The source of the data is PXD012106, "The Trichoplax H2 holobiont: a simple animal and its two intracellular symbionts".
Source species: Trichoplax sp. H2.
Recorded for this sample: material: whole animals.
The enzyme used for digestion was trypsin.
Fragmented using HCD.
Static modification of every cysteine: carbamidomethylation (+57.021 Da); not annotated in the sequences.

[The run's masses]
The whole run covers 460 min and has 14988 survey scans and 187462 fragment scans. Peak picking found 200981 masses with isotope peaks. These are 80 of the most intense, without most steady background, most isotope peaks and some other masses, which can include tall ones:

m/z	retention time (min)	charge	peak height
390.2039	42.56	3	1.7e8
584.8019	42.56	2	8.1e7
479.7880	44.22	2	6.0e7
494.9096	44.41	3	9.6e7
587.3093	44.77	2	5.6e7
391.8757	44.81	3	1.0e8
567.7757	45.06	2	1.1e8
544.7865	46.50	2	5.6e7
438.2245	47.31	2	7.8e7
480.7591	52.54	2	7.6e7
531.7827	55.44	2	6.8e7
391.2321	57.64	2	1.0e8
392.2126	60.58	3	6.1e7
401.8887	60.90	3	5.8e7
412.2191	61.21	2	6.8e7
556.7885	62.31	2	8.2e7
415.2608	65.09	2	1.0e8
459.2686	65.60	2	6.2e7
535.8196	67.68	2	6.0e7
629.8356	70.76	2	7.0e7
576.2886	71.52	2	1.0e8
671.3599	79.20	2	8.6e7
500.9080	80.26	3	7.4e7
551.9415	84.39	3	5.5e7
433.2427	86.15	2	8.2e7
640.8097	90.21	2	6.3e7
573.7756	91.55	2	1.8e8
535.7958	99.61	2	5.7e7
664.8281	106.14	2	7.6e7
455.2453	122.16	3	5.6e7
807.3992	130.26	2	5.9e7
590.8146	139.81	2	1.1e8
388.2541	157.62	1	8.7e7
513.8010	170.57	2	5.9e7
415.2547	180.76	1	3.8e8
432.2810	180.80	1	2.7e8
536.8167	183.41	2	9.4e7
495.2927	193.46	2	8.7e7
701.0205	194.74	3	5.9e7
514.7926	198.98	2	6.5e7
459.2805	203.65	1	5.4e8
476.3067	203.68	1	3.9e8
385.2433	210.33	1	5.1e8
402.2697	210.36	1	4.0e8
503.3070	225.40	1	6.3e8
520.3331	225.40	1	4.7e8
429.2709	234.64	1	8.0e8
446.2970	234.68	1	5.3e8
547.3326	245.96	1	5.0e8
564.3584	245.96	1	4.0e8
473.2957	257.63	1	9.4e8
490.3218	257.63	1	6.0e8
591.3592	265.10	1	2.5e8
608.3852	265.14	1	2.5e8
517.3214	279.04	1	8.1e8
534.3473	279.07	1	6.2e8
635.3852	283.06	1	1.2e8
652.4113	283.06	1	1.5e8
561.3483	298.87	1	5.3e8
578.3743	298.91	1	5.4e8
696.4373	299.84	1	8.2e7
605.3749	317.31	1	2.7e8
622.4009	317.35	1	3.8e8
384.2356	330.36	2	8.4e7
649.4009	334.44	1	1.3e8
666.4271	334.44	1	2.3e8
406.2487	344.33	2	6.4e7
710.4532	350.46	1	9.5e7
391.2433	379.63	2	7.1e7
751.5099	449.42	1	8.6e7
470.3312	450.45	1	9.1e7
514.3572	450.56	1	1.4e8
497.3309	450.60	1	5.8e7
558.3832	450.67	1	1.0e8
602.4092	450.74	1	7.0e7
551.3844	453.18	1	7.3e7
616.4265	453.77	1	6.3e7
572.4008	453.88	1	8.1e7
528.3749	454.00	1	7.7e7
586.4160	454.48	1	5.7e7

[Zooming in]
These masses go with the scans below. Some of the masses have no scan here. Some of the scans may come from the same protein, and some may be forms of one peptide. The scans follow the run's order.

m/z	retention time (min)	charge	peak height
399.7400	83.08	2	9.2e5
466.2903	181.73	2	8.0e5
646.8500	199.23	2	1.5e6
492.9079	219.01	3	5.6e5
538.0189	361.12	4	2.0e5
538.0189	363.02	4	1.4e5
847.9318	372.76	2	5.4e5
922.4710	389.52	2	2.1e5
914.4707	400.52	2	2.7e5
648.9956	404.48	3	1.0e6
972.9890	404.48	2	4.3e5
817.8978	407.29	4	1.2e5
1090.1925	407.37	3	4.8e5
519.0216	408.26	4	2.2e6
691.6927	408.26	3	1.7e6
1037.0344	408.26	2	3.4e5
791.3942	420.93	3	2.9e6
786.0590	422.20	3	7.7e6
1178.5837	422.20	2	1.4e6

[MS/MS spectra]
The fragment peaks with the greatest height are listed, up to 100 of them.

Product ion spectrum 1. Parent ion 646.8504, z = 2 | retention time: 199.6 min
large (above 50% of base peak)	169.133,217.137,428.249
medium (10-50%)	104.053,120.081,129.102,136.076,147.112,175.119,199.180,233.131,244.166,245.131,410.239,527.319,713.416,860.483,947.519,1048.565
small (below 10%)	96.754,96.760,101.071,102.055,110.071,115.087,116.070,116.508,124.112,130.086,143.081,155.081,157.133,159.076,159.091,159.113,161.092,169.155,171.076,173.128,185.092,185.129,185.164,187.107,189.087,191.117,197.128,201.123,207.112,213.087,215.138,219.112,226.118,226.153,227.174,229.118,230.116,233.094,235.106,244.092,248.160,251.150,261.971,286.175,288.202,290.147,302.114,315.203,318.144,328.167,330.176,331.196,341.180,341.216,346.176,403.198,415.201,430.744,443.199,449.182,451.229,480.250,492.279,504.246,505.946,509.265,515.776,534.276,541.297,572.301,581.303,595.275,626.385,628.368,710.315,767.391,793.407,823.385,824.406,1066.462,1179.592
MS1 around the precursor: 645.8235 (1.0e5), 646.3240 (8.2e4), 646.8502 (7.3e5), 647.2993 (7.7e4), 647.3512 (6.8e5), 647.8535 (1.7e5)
Top hit: IMTSFSVVPSPK (very high, 99%)
Source protein: Tubulin beta chain (TRIADDRAFT_22309, B3RS67, Trichoplax adhaerens)
What each peak is: a2 (217.137), internal-VP-CO (169.133), y4 (428.249), y10 (1048.565), b2 (245.131), Imm-F (120.081), y2 (244.166), y7 (713.416), y9 (947.519), y8 (860.483), y1-H2O (129.102), y5 (527.319), y4-H2O (410.239), Imm-M (104.053), y1 (147.112), internal-MT (233.094), internal-SV (187.107), internal-SV-CO (159.113), y6 (626.385), y1-NH3 (130.086), y11 (1179.592), internal-TS (189.087), internal-VP (197.128), y11-H2O++ (581.303), y3 (331.196), internal-SF-CO (207.112), y10-H2O++ (515.776), internal-SF (235.106), internal-TS-CO (161.092), b3 (346.176), y2-H2O (226.153), b3-H2O (328.167), b4-H2O (415.201), internal-TS-H2O (171.076), y8++ (430.744), internal-SVV (286.175), internal-PS (185.092)

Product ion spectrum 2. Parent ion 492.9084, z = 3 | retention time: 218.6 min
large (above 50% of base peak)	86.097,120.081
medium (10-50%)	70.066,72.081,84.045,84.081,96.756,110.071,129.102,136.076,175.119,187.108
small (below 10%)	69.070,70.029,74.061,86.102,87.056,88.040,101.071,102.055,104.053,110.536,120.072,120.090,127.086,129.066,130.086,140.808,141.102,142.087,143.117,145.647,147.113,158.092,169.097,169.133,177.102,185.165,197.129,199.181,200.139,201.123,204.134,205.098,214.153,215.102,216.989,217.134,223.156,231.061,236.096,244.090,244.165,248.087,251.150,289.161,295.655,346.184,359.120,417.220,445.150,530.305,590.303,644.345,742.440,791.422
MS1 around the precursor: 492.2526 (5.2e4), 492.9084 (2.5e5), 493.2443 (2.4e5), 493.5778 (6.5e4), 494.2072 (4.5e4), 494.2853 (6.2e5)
Top hit: DVDDQIFNIQNR (very high, 99%)
Source protein: Tubulin beta chain (TRIADDRAFT_22309, B3RS67, Trichoplax adhaerens)
What each peak is: Imm-L/I (86.097), Imm-F (120.081), Imm-V (72.081), a2 (187.108), Imm-Q-NH3 (84.045), y1 (175.119), Imm-Q (101.071), y3 (417.220), y5 (644.345), internal-DDQ (359.120), a1 (88.040), b2 (215.102), internal-DD (231.061), y4 (530.305), Imm-N (87.056), y1-NH3 (158.092), y2 (289.161), y6 (791.422), b4 (445.150), internal-DQ (244.090)

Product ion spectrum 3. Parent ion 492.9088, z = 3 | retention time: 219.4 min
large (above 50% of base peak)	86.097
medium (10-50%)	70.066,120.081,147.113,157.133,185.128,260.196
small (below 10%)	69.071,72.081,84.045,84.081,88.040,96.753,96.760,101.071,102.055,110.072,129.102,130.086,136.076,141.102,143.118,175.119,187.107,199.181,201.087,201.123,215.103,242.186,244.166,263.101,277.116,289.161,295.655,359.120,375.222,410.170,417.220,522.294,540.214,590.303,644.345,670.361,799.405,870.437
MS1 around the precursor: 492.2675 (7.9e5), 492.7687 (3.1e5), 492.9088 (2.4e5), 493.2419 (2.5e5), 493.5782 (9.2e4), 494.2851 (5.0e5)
The same precursor as scan 2. The peaks in common include scan 2's b2, y1, y2, y3 and y5.
Top hit: DVDDQIFNIQNR (high, 90%)
Source protein: Tubulin beta chain (TRIADDRAFT_22309, B3RS67, Trichoplax adhaerens)
What each peak is: Imm-L/I (86.097), Imm-F (120.081), a2 (187.107), Imm-V (72.081), Imm-Q-NH3 (84.045), y5 (644.345), y1 (175.119), Imm-Q (101.071), b2 (215.103), y3 (417.220), internal-DDQ (359.120), a1 (88.040), y2 (289.161)

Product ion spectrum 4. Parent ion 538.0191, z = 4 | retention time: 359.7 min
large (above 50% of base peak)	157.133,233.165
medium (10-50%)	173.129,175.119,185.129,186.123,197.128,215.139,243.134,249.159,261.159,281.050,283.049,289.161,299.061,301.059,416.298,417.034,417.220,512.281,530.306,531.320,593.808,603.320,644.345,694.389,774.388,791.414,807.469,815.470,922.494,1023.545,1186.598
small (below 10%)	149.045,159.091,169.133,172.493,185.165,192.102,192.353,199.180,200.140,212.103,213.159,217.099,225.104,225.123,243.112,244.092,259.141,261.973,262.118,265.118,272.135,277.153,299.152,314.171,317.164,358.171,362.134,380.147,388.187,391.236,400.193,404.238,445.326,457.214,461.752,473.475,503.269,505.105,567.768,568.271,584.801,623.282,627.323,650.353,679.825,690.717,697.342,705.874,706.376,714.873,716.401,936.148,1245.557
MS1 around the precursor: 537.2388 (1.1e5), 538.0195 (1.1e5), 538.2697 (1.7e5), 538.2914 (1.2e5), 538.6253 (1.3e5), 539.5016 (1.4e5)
Compared with scan 3, this peptide measures about 672.34 Da heavier. Shared peaks include that scan's y1, y2, y3 and y5.
Top hit: GKMPMKDVDDQIFNIQNR (very high, 99%)
Source protein: Tubulin beta chain (TRIADDRAFT_22309, B3RS67, Trichoplax adhaerens)
What each peak is: y5 (644.345), y3 (417.220), y1 (175.119), y4 (530.306), b2 (186.123), y6 (791.414), y2 (289.161), y6-NH3 (774.388), b3-H2O (299.152), b3 (317.164), b11++ (623.282), y5-NH3 (627.323), b6+++ (225.123), y2-NH3 (272.135), b11 (1245.557), b12++ (679.825), y3-NH3 (400.193)

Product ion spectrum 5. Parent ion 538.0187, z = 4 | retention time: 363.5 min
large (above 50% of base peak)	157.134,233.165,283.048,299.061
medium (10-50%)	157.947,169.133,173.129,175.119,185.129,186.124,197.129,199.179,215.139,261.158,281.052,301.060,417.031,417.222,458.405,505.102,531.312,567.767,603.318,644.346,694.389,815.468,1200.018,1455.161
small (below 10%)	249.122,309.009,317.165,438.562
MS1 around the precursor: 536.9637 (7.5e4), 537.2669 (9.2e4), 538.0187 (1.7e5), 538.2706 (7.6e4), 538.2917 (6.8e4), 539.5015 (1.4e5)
Same precursor as scan 4, but 4 min later. Shared peaks include that scan's b2, b3, y1, y3 and y5.
Top hit: GKMPMKDVDDQIFNIQNR (high, 90%)
Source protein: Tubulin beta chain (TRIADDRAFT_22309, B3RS67, Trichoplax adhaerens)
What each peak is: y5 (644.346), y3 (417.222), y1 (175.119), b2 (186.124), b3 (317.165)

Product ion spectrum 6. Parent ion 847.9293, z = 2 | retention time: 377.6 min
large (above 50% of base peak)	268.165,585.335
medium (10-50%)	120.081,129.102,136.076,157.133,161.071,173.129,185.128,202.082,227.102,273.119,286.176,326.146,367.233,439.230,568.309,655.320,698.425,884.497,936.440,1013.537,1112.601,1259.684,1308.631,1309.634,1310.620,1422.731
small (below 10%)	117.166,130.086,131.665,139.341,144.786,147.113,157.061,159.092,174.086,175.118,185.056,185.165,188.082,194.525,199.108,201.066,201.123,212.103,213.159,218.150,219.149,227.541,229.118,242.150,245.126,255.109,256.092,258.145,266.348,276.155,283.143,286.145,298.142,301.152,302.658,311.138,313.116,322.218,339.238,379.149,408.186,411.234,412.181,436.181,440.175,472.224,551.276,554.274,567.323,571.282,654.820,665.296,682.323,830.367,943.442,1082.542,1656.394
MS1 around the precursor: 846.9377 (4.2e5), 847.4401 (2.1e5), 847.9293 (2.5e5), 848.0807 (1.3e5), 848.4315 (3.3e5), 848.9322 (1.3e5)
Top hit: NSAYFVEWIPNNIK (very high, 99%)
Source protein: Tubulin beta chain (TRIADDRAFT_22309, B3RS67, Trichoplax adhaerens)
What each peak is: y5 (585.335), b3 (273.119), b2 (202.082), Imm-Y (136.076), Imm-F (120.081), y6 (698.425), y1-H2O (129.102), internal-IPNN (439.230), y8 (1013.537), y10 (1259.684), y7 (884.497), internal-PNN (326.146), y5-NH3 (568.309), y9 (1112.601), y11 (1422.731), y1 (147.113), Imm-W (159.092), internal-VE (229.118), internal-YF-CO (283.143), b3-H2O (255.109), b4 (436.181), internal-VE-CO (201.123), b6 (682.323), a3 (245.126), b3-NH3 (256.092), internal-PN (212.103), b2-NH3 (185.056), b6-NH3 (665.296), a2 (174.086), y1-NH3 (130.086), a4 (408.186), internal-YF (311.138)

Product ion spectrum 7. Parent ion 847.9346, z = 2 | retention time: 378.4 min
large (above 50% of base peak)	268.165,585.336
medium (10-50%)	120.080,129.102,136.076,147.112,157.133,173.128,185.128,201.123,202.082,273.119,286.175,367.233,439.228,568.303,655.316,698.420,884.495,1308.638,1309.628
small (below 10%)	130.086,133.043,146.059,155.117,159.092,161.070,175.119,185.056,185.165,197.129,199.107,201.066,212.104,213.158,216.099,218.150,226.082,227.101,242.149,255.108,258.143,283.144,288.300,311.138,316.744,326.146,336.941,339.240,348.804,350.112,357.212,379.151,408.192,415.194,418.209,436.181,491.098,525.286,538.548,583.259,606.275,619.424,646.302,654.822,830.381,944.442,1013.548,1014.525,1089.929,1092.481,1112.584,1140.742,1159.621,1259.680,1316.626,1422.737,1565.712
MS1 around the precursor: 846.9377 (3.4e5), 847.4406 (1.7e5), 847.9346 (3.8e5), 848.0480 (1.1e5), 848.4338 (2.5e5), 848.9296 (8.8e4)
Same precursor as scan 6. Recurring here: that scan's b4, y1, y5, y6, y7, y8, y10 and y11.
Top hit: NSAYFVEWIPNNIK (very high, 99%)
Source protein: Tubulin beta chain (TRIADDRAFT_22309, B3RS67, Trichoplax adhaerens)
What each peak is: y5 (585.336), b2 (202.082), b3 (273.119), Imm-Y (136.076), Imm-F (120.080), y1-H2O (129.102), y6 (698.420), y5-NH3 (568.303), y1 (147.112), internal-IPNN (439.228), y7 (884.495), Imm-W (159.092), y8 (1013.548), b4 (436.181), internal-PNN (326.146), y1-NH3 (130.086), y11 (1422.737), b3-H2O (255.108), b2-NH3 (185.056), y3-NH3 (357.212), b5 (583.259), internal-YF-CO (283.144), y10 (1259.680), internal-VEW (415.194), internal-YF (311.138), internal-PN (212.104)

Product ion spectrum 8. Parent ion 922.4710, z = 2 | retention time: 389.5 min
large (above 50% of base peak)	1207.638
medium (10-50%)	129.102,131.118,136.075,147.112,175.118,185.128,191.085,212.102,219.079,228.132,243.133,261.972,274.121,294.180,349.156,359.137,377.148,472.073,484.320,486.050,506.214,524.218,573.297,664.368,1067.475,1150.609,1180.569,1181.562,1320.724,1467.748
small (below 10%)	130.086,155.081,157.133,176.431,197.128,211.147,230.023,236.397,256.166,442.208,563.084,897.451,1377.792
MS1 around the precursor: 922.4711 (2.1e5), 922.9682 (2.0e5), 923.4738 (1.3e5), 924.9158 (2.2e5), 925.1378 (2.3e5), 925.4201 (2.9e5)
Top hit: M[Oxidation]AGTFIGNSTAIQELFK (very high, 99%)
Source protein: Tubulin beta chain (TRIADDRAFT_22309, B3RS67, Trichoplax adhaerens)
What each peak is: y11 (1207.638), b2 (219.079), b4 (377.148), y1 (147.112), y12 (1320.724), a2 (191.085), y5 (664.368), y1-H2O (129.102), b4-H2O (359.137), internal-EL (243.133), y10 (1150.609), internal-AI (185.128), b11 (1067.475), y2 (294.180), b12 (1180.569), a4 (349.156), b5 (524.218), b3-CH4SO (212.102), internal-AI-CO (157.133), y1-NH3 (130.086), b2-CH4SO (155.081)

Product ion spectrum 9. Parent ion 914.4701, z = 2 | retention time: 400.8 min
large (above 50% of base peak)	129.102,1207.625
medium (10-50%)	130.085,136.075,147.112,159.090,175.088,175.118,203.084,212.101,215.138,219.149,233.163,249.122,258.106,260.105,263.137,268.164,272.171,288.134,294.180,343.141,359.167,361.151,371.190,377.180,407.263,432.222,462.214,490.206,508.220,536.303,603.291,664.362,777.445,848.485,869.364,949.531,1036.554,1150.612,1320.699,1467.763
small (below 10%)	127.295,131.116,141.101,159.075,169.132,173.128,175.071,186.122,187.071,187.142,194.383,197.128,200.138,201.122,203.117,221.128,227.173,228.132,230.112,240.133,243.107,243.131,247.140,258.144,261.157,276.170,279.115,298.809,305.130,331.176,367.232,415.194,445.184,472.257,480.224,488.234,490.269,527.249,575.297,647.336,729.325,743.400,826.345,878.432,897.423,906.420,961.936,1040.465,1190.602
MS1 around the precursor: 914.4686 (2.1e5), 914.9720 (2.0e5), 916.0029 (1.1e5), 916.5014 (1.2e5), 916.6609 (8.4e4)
Against scan 8, this peptide measures about 16.00 Da lighter. Recurring here: that scan's y1, y2, y5, y10, y11 and y12. Shifted by that mass: that scan's b2 to 203.084, b4 to 361.151, b5 to 508.220.
Top hit: MAGTFIGNSTAIQELFK (very high, 99%)
Source protein: Tubulin beta chain (TRIADDRAFT_22309, B3RS67, Trichoplax adhaerens)
What each peak is: y11 (1207.625), y1-H2O (129.102), b5-H2O (490.206), b2 (203.084), y12 (1320.699), y2 (294.180), y5 (664.362), y9 (1036.554), b4-H2O (343.141), b3 (260.105), y1 (147.112), b6-H2O (603.291), internal-FI-CO (233.163), y3 (407.263), b5 (508.220), y8 (949.531), y10 (1150.612), b4 (361.151), y4 (536.303), internal-EL-CO (215.138), y7 (848.485), internal-AGT-H2O (212.101), internal-TF (249.122), internal-FIGN (432.222), internal-AGTF (377.180), a2 (175.088), y1-NH3 (130.085), y13 (1467.763), internal-QE (258.106), y6 (777.445), internal-IQE (371.190), y11-NH3 (1190.602), internal-GT (159.075), internal-AGT (230.112), internal-EL (243.131), internal-FI (261.157), y5-NH3 (647.336), a5 (480.224), y2-H2O (276.170), internal-TF-CO (221.128)

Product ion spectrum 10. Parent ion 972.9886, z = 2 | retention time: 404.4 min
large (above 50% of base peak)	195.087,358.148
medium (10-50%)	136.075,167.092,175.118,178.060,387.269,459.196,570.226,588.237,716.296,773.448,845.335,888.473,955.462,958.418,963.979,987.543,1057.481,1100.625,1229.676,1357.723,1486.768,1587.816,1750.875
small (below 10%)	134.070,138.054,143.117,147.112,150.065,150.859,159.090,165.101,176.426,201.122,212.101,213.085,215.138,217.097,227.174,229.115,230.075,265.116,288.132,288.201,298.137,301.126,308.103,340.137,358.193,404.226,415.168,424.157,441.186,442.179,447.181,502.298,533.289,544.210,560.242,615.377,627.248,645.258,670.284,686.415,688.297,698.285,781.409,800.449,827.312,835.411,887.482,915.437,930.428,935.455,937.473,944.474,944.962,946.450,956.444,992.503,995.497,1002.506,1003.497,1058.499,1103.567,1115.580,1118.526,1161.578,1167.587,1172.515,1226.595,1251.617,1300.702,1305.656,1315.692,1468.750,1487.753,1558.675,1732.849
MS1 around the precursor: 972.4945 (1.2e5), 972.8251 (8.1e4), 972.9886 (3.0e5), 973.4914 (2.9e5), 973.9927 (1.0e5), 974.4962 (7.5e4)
Top hit: GHYTEGAELVDSALDVIR (very high, 99%)
Source protein: Tubulin beta chain (TRIADDRAFT_22309, B3RS67, Trichoplax adhaerens)
What each peak is: b2 (195.087), b3 (358.148), y13 (1357.723), y15 (1587.816), y7 (773.448), y16 (1750.875), y10 (1100.625), y9 (987.543), y8 (888.473), y11 (1229.676), y3 (387.269), b5 (588.237), y14 (1486.768), a2 (167.092), b8 (845.335), y1 (175.118), b5-H2O (570.226), b4 (459.196), b7 (716.296), Imm-Y (136.075), b9 (958.418), b10 (1057.481), parent-H2O++ (963.979), b3-H2O (340.137), y12 (1300.702), b4-H2O (441.186), y4 (502.298), y2 (288.201), b6 (645.258), a7 (688.297), b11 (1172.515), a5 (560.242), y5 (615.377), y14-H2O (1468.750), b7-H2O (698.285), internal-LD-CO (201.122), internal-YT (265.116), internal-HY (301.126), y6 (686.415), y17++ (944.474), a9 (930.428), b6-H2O (627.248), internal-LD (229.115)

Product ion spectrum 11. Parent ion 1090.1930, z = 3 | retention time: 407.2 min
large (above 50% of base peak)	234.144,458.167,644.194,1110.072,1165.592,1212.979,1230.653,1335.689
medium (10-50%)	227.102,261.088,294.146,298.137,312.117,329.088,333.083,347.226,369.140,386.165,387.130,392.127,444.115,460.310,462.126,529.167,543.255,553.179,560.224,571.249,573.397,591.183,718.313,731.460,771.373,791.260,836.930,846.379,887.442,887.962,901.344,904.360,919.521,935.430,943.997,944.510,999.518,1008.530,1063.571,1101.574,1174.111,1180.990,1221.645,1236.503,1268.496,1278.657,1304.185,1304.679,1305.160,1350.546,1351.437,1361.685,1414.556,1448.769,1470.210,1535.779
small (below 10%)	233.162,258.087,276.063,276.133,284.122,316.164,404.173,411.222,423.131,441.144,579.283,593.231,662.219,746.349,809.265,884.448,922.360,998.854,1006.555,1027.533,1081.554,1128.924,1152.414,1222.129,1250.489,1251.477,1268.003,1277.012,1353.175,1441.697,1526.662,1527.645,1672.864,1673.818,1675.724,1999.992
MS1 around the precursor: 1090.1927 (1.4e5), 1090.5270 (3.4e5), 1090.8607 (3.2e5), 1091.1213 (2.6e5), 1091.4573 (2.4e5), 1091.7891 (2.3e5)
Top hit: EAEGCDFLQGFQLTHSLGGGTGSGMGTLLISK (very high, 99%)
Source protein: Tubulin beta chain (TRIADDRAFT_22309, B3RS67, Trichoplax adhaerens)
What each peak is: y23++ (1110.072), y15 (1335.689), b6-H2O (644.194), y2 (234.144), y24-NH3++ (1165.592), y25++ (1230.653), y3 (347.226), y4 (460.310), b4-H2O (369.140), b7-H2O (791.260), internal-GCD (333.083), y17 (1535.779), y24++ (1174.111), y29++ (1470.210), y14 (1278.657), y11 (1063.571), y27++ (1361.685), y20++ (943.997), y18++ (836.930), y7 (731.460), b3-H2O (312.117), y13 (1221.645), y21-NH3++ (999.518), y9 (919.521), b11-H2O (1236.503), y19++ (887.442), b8-H2O (904.360), y5 (573.397), y16 (1448.769), internal-EGCD (462.126), b5-H2O (529.167), y23-NH3++ (1101.574), y26++ (1304.185), internal-CDF (423.131), b7 (809.265), y18 (1672.864), b8 (922.360), y10 (1006.555), y27-NH3++ (1353.175), internal-FQ (276.133), y28++ (1441.697), y22++ (1081.554), internal-CD (276.063), y25-NH3++ (1222.129)

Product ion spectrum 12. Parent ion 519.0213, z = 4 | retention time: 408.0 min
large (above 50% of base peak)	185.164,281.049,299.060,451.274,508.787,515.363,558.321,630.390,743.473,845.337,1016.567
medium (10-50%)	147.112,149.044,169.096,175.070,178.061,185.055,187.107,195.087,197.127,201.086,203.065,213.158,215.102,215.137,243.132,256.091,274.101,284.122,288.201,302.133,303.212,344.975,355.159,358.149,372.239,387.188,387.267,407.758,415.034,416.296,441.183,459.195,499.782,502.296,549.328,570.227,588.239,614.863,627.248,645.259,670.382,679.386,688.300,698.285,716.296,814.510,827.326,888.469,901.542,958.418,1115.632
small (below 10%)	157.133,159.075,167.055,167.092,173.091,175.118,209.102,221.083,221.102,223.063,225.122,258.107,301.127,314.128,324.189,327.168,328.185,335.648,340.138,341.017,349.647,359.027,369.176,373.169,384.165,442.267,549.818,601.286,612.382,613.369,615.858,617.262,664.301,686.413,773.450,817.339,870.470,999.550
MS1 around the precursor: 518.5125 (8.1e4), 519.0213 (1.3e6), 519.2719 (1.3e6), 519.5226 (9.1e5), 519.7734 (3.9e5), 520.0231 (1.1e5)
Compared with scan 10, the neutral mass is about 128.09 Da heavier. Recurring here: scan 10's b2, b3, b4, b5, b6, b7, b8 and b9. Moved by the same mass: that scan's y1 to 303.212 (y2 here), y2 to 416.296 (y3 here), y3 to 515.363 (y4 here), y4 to 630.390 (y5 here), y5 to 743.473 (y6 here).
Top hit: GHYTEGAELVDSALDVIRK (very high, 99%)
Source protein: Tubulin beta chain (TRIADDRAFT_22309, B3RS67, Trichoplax adhaerens)
What each peak is: y5 (630.390), y9++ (508.787), y10++ (558.321), b8 (845.337), y9 (1016.567), internal-LV-CO (185.164), y8++ (451.274), y4 (515.363), y6 (743.473), b2 (195.087), y8 (901.542), internal-DSA-H2O (256.091), b7 (716.296), y11++ (614.863), b6 (645.259), b3 (358.149), internal-VD (215.102), internal-EL-CO (215.137), y7 (814.510), y3 (416.296), y2 (303.212), internal-DS-H2O (185.055), internal-DSA (274.101), b7-H2O (698.285), internal-EL (243.132), y7++ (407.758), internal-LV (213.158), internal-VD-CO (187.107), b4 (459.195), y6++ (372.239), b6-H2O (627.248), internal-VDS (302.133), y12-H2O++ (670.382), b5 (588.239), internal-VDS-H2O (284.122), b8-H2O (827.326), a7 (688.300), internal-DS (203.065), y9-H2O++ (499.782), internal-DS-CO (175.070), internal-DSAL (387.188), b4-H2O (441.183), y1 (147.112), y12++ (679.386), internal-AE (201.086), b9 (958.418), y10 (1115.632), b5-H2O (570.227), internal-LVD (328.185), a2 (167.092), b3-H2O (340.138), internal-EGA (258.107), a8 (817.339), internal-HY (301.127), a6 (617.262), b7-H2O++ (349.647), internal-VDSA (373.169), y9-NH3 (999.550), internal-SA (159.075), internal-AE-CO (173.091), internal-EL-H2O (225.122), y8-H2O++ (442.267), y5-H2O (612.382), b6-H2O++ (314.128), y5-NH3 (613.369)

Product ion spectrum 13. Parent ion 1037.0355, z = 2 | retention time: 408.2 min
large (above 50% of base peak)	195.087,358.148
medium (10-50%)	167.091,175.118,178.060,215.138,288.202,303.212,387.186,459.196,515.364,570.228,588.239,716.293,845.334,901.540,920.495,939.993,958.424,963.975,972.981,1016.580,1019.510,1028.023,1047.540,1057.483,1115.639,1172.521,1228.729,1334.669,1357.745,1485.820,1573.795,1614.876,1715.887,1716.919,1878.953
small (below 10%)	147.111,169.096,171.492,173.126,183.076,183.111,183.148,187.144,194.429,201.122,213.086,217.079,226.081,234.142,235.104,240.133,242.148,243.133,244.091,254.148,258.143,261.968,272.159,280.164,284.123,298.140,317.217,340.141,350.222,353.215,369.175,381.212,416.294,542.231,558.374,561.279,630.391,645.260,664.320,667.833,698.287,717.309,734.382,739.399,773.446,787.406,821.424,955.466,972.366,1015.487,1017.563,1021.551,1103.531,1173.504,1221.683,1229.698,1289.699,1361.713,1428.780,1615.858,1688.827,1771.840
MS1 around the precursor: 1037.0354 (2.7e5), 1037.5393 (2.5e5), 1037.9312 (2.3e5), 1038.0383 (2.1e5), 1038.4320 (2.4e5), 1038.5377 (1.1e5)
The same neutral mass as scan 12, in a different charge state and at about the same time. Recurring here: scan 12's y1, y2, y3, y4, y5, y8, y9 and y10.
Top hit: GHYTEGAELVDSALDVIRK (very high, 99%)
Source protein: Tubulin beta chain (TRIADDRAFT_22309, B3RS67, Trichoplax adhaerens)
What each peak is: b2 (195.087), b3 (358.148), y8 (901.540), y4 (515.364), y14 (1485.820), parent-H2O++ (1028.023), y10 (1115.639), b5 (588.239), b5-H2O (570.228), y17++ (939.993), b7 (716.293), y9 (1016.580), y16 (1715.887), b8 (845.334), y11 (1228.729), b10 (1057.483), b9 (958.424), b11 (1172.521), b4 (459.196), y12 (1357.745), a2 (167.091), y17 (1878.953), y2 (303.212), y15 (1614.876), internal-EL-CO (215.138), internal-DSAL (387.186), b18++ (963.975), b18-NH3++ (955.466), b6 (645.260), y13 (1428.780), b3-H2O (340.141), y5 (630.391), b7-H2O (698.287), y1 (147.111), y3 (416.294), internal-SAL (272.159), internal-SAL-H2O (254.148), internal-EL (243.133)

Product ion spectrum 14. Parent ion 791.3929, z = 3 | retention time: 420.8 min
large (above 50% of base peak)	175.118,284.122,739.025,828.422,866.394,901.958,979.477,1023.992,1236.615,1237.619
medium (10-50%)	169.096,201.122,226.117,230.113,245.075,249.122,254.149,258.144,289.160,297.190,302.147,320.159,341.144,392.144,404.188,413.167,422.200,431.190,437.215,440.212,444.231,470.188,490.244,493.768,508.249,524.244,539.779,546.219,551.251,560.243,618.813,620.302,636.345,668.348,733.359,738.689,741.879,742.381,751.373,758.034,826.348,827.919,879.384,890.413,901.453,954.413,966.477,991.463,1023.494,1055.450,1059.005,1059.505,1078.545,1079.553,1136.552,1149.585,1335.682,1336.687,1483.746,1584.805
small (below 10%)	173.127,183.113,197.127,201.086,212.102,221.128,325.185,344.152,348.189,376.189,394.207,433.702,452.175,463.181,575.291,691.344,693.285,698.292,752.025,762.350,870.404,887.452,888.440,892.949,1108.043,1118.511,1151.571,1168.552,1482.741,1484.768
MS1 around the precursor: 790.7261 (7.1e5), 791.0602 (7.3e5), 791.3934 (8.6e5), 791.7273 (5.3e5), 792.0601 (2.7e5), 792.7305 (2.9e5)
Top hit: TQNYLALTVAELTQQM[Oxidation]FDNR (high, 90%)
Source protein: Tubulin beta chain (TRIADDRAFT_22309, B3RS67, Trichoplax adhaerens)
What each peak is: y1 (175.118), b2 (230.113), y2 (289.160), y8 (1055.450), y4 (551.251), y6 (826.348), b5 (620.302), y7 (954.413), y7-CH4SO (890.413), y3 (404.188), b8-NH3 (888.440), y9 (1168.552), y5 (698.292), b6 (691.344), b2-H2O (212.102), b3 (344.152), y6-CH4SO (762.350), b8-H2O (887.452)

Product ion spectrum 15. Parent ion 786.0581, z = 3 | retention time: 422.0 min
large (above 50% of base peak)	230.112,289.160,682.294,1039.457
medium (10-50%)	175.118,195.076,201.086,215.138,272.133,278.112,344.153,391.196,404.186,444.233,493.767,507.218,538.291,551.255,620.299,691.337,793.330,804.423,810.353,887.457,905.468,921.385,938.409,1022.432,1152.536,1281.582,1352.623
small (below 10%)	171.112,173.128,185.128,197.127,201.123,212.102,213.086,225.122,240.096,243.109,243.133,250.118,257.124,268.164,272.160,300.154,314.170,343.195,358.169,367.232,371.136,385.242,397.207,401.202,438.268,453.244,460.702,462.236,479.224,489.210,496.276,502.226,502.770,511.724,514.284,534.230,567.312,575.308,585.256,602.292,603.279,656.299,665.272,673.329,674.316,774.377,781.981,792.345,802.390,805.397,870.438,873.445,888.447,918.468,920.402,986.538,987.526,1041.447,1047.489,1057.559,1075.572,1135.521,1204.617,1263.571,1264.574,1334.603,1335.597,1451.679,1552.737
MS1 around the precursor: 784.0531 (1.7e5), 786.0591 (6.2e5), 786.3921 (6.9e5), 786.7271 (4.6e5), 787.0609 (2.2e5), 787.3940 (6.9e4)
Against scan 14, this peptide measures about 16.00 Da lighter. Recurring here: that scan's b2, b3, b5, b6, y1, y2, y3 and y4. Shifted by that mass: scan 14's y5 to 682.294, y6 to 810.353, y7 to 938.409, y8 to 1039.457, y9 to 1152.536.
Top hit: TQNYLALTVAELTQQMFDNR (very high, 99%)
Source protein: Tubulin beta chain (TRIADDRAFT_22309, B3RS67, Trichoplax adhaerens)
What each peak is: y2 (289.160), y8 (1039.457), b2 (230.112), y5 (682.294), y4 (551.255), y6 (810.353), y7 (938.409), y3 (404.186), y11 (1352.623), y9 (1152.536), y10 (1281.582), b8-H2O (887.457), internal-AE (201.086), internal-NYL (391.196), y6-NH3 (793.330), y7-NH3 (921.385), y1 (175.118), b4 (507.218), b6 (691.337), internal-LT (215.138), b8 (905.468), y2-NH3 (272.133), internal-NY (278.112), b5 (620.299), b7 (804.423), b3 (344.153), y8-NH3 (1022.432), b6-H2O (673.329), y6-H2O (792.345), b8-NH3 (888.447), b6-NH3 (674.316), internal-LT-H2O (197.127), b2-H2O (212.102), internal-VAE (300.154), y9-NH3 (1135.521), internal-NY-CO (250.118), internal-TV (201.123), internal-VA (171.112), y11-NH3 (1335.597), y7-H2O++ (460.702), a4 (479.224), b2-NH3 (213.086), internal-TVAE (401.202), internal-TV-CO (173.128), y10-H2O isotope (1264.574), internal-QQ (257.124), y10-H2O (1263.571), b5-NH3 (603.279), y7-H2O (920.402), internal-LA (185.128), internal-EL (243.133), b11 (1204.617), b5-H2O (602.292), internal-LTQ (343.195), b4-H2O (489.210), internal-AEL (314.170), internal-TQQ (358.169), internal-TVA (272.160), y11-H2O (1334.603), internal-ALTV (385.242), b10-H2O (1057.559), y12 (1451.679), b10 (1075.572), y13 (1552.737), internal-EL-H2O (225.122), y5-NH3 (665.272), internal-QN (243.109), y4-NH3 (534.230), y8-NH3++ (511.724)

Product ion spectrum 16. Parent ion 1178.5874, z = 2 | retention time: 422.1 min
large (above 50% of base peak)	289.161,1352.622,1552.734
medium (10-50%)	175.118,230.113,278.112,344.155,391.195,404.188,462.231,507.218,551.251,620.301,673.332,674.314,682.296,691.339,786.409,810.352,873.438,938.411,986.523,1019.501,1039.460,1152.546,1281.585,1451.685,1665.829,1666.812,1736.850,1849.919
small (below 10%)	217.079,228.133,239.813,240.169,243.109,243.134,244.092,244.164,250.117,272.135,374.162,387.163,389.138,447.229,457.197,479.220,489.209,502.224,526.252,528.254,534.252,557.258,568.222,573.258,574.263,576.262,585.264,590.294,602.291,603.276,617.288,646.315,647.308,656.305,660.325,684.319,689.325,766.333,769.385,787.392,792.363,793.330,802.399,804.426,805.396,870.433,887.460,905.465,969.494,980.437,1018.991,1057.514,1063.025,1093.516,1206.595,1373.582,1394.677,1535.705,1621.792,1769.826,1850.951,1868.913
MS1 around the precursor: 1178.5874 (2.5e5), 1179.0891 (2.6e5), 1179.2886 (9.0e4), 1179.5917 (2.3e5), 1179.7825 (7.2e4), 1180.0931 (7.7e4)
Same neutral mass as scan 15, at another charge and at about the same time. Shared peaks include scan 15's y6, y7, y8, y9, y10, y11, y12 and y13.
Top hit: TQNYLALTVAELTQQMFDNR (very high, 99%)
Source protein: Tubulin beta chain (TRIADDRAFT_22309, B3RS67, Trichoplax adhaerens)
What each peak is: y11 (1352.622), y13 (1552.734), y2 (289.161), y12 (1451.685), y15 (1736.850), y8 (1039.460), y14 (1665.829), y10 (1281.585), y9 (1152.546), b2 (230.113), y4 (551.251), b4 (507.218), y6 (810.352), b3 (344.155), b6-NH3 (674.314), internal-NYL (391.195), y5 (682.296), y3 (404.188), b6 (691.339), y1 (175.118), y7 (938.411), internal-NY (278.112), b6-H2O (673.332), b7-H2O (786.409), internal-NYLA (462.231), b9-H2O (986.523), b5 (620.301), b7-NH3 (787.392), b8-H2O (887.460), a4 (479.220), internal-NY-CO (250.117), b5-NH3 (603.276), b8 (905.465), b5-H2O (602.291), y6-NH3 (793.330), b7 (804.426), internal-QN (243.109), y13-NH3 (1535.705), b4-H2O (489.209), y2-NH3 (272.135), internal-EL (243.134), y3-NH3 (387.163)

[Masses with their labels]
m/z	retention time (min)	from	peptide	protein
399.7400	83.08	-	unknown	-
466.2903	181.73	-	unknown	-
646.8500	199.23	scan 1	IMTSFSVVPSPK	Tubulin beta chain (B3RS67)
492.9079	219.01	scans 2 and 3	DVDDQIFNIQNR	Tubulin beta chain (B3RS67)
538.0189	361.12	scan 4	GKMPMKDVDDQIFNIQNR	Tubulin beta chain (B3RS67)
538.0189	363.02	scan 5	GKMPMKDVDDQIFNIQNR	Tubulin beta chain (B3RS67)
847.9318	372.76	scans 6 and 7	NSAYFVEWIPNNIK	Tubulin beta chain (B3RS67)
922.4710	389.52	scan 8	M[Oxidation]AGTFIGNSTAIQELFK	Tubulin beta chain (B3RS67)
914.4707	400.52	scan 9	MAGTFIGNSTAIQELFK	Tubulin beta chain (B3RS67)
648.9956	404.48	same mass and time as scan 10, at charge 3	GHYTEGAELVDSALDVIR	Tubulin beta chain (B3RS67)
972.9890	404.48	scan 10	GHYTEGAELVDSALDVIR	Tubulin beta chain (B3RS67)
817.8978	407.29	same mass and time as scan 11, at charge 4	EAEGCDFLQGFQLTHSLGGGTGSGMGTLLISK	Tubulin beta chain (B3RS67)
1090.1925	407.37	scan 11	EAEGCDFLQGFQLTHSLGGGTGSGMGTLLISK	Tubulin beta chain (B3RS67)
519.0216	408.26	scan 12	GHYTEGAELVDSALDVIRK	Tubulin beta chain (B3RS67)
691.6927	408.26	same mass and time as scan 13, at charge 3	GHYTEGAELVDSALDVIRK	Tubulin beta chain (B3RS67)
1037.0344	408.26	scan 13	GHYTEGAELVDSALDVIRK	Tubulin beta chain (B3RS67)
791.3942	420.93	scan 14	TQNYLALTVAELTQQM[Oxidation]FDNR	Tubulin beta chain (B3RS67)
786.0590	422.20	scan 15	TQNYLALTVAELTQQMFDNR	Tubulin beta chain (B3RS67)
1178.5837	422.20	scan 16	TQNYLALTVAELTQQMFDNR	Tubulin beta chain (B3RS67)

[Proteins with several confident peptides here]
- Scans 1, 2, 3, 4, 5, 6, 7, 8, 9, 10, 11, 12, 13, 14, 15 and 16: 9 peptides of Tubulin beta chain (TRIADDRAFT_22309, B3RS67, Trichoplax adhaerens). These scans cover residues 107-157, 166-177, 281-300, 322-353 and 366-382 of its 450 residues.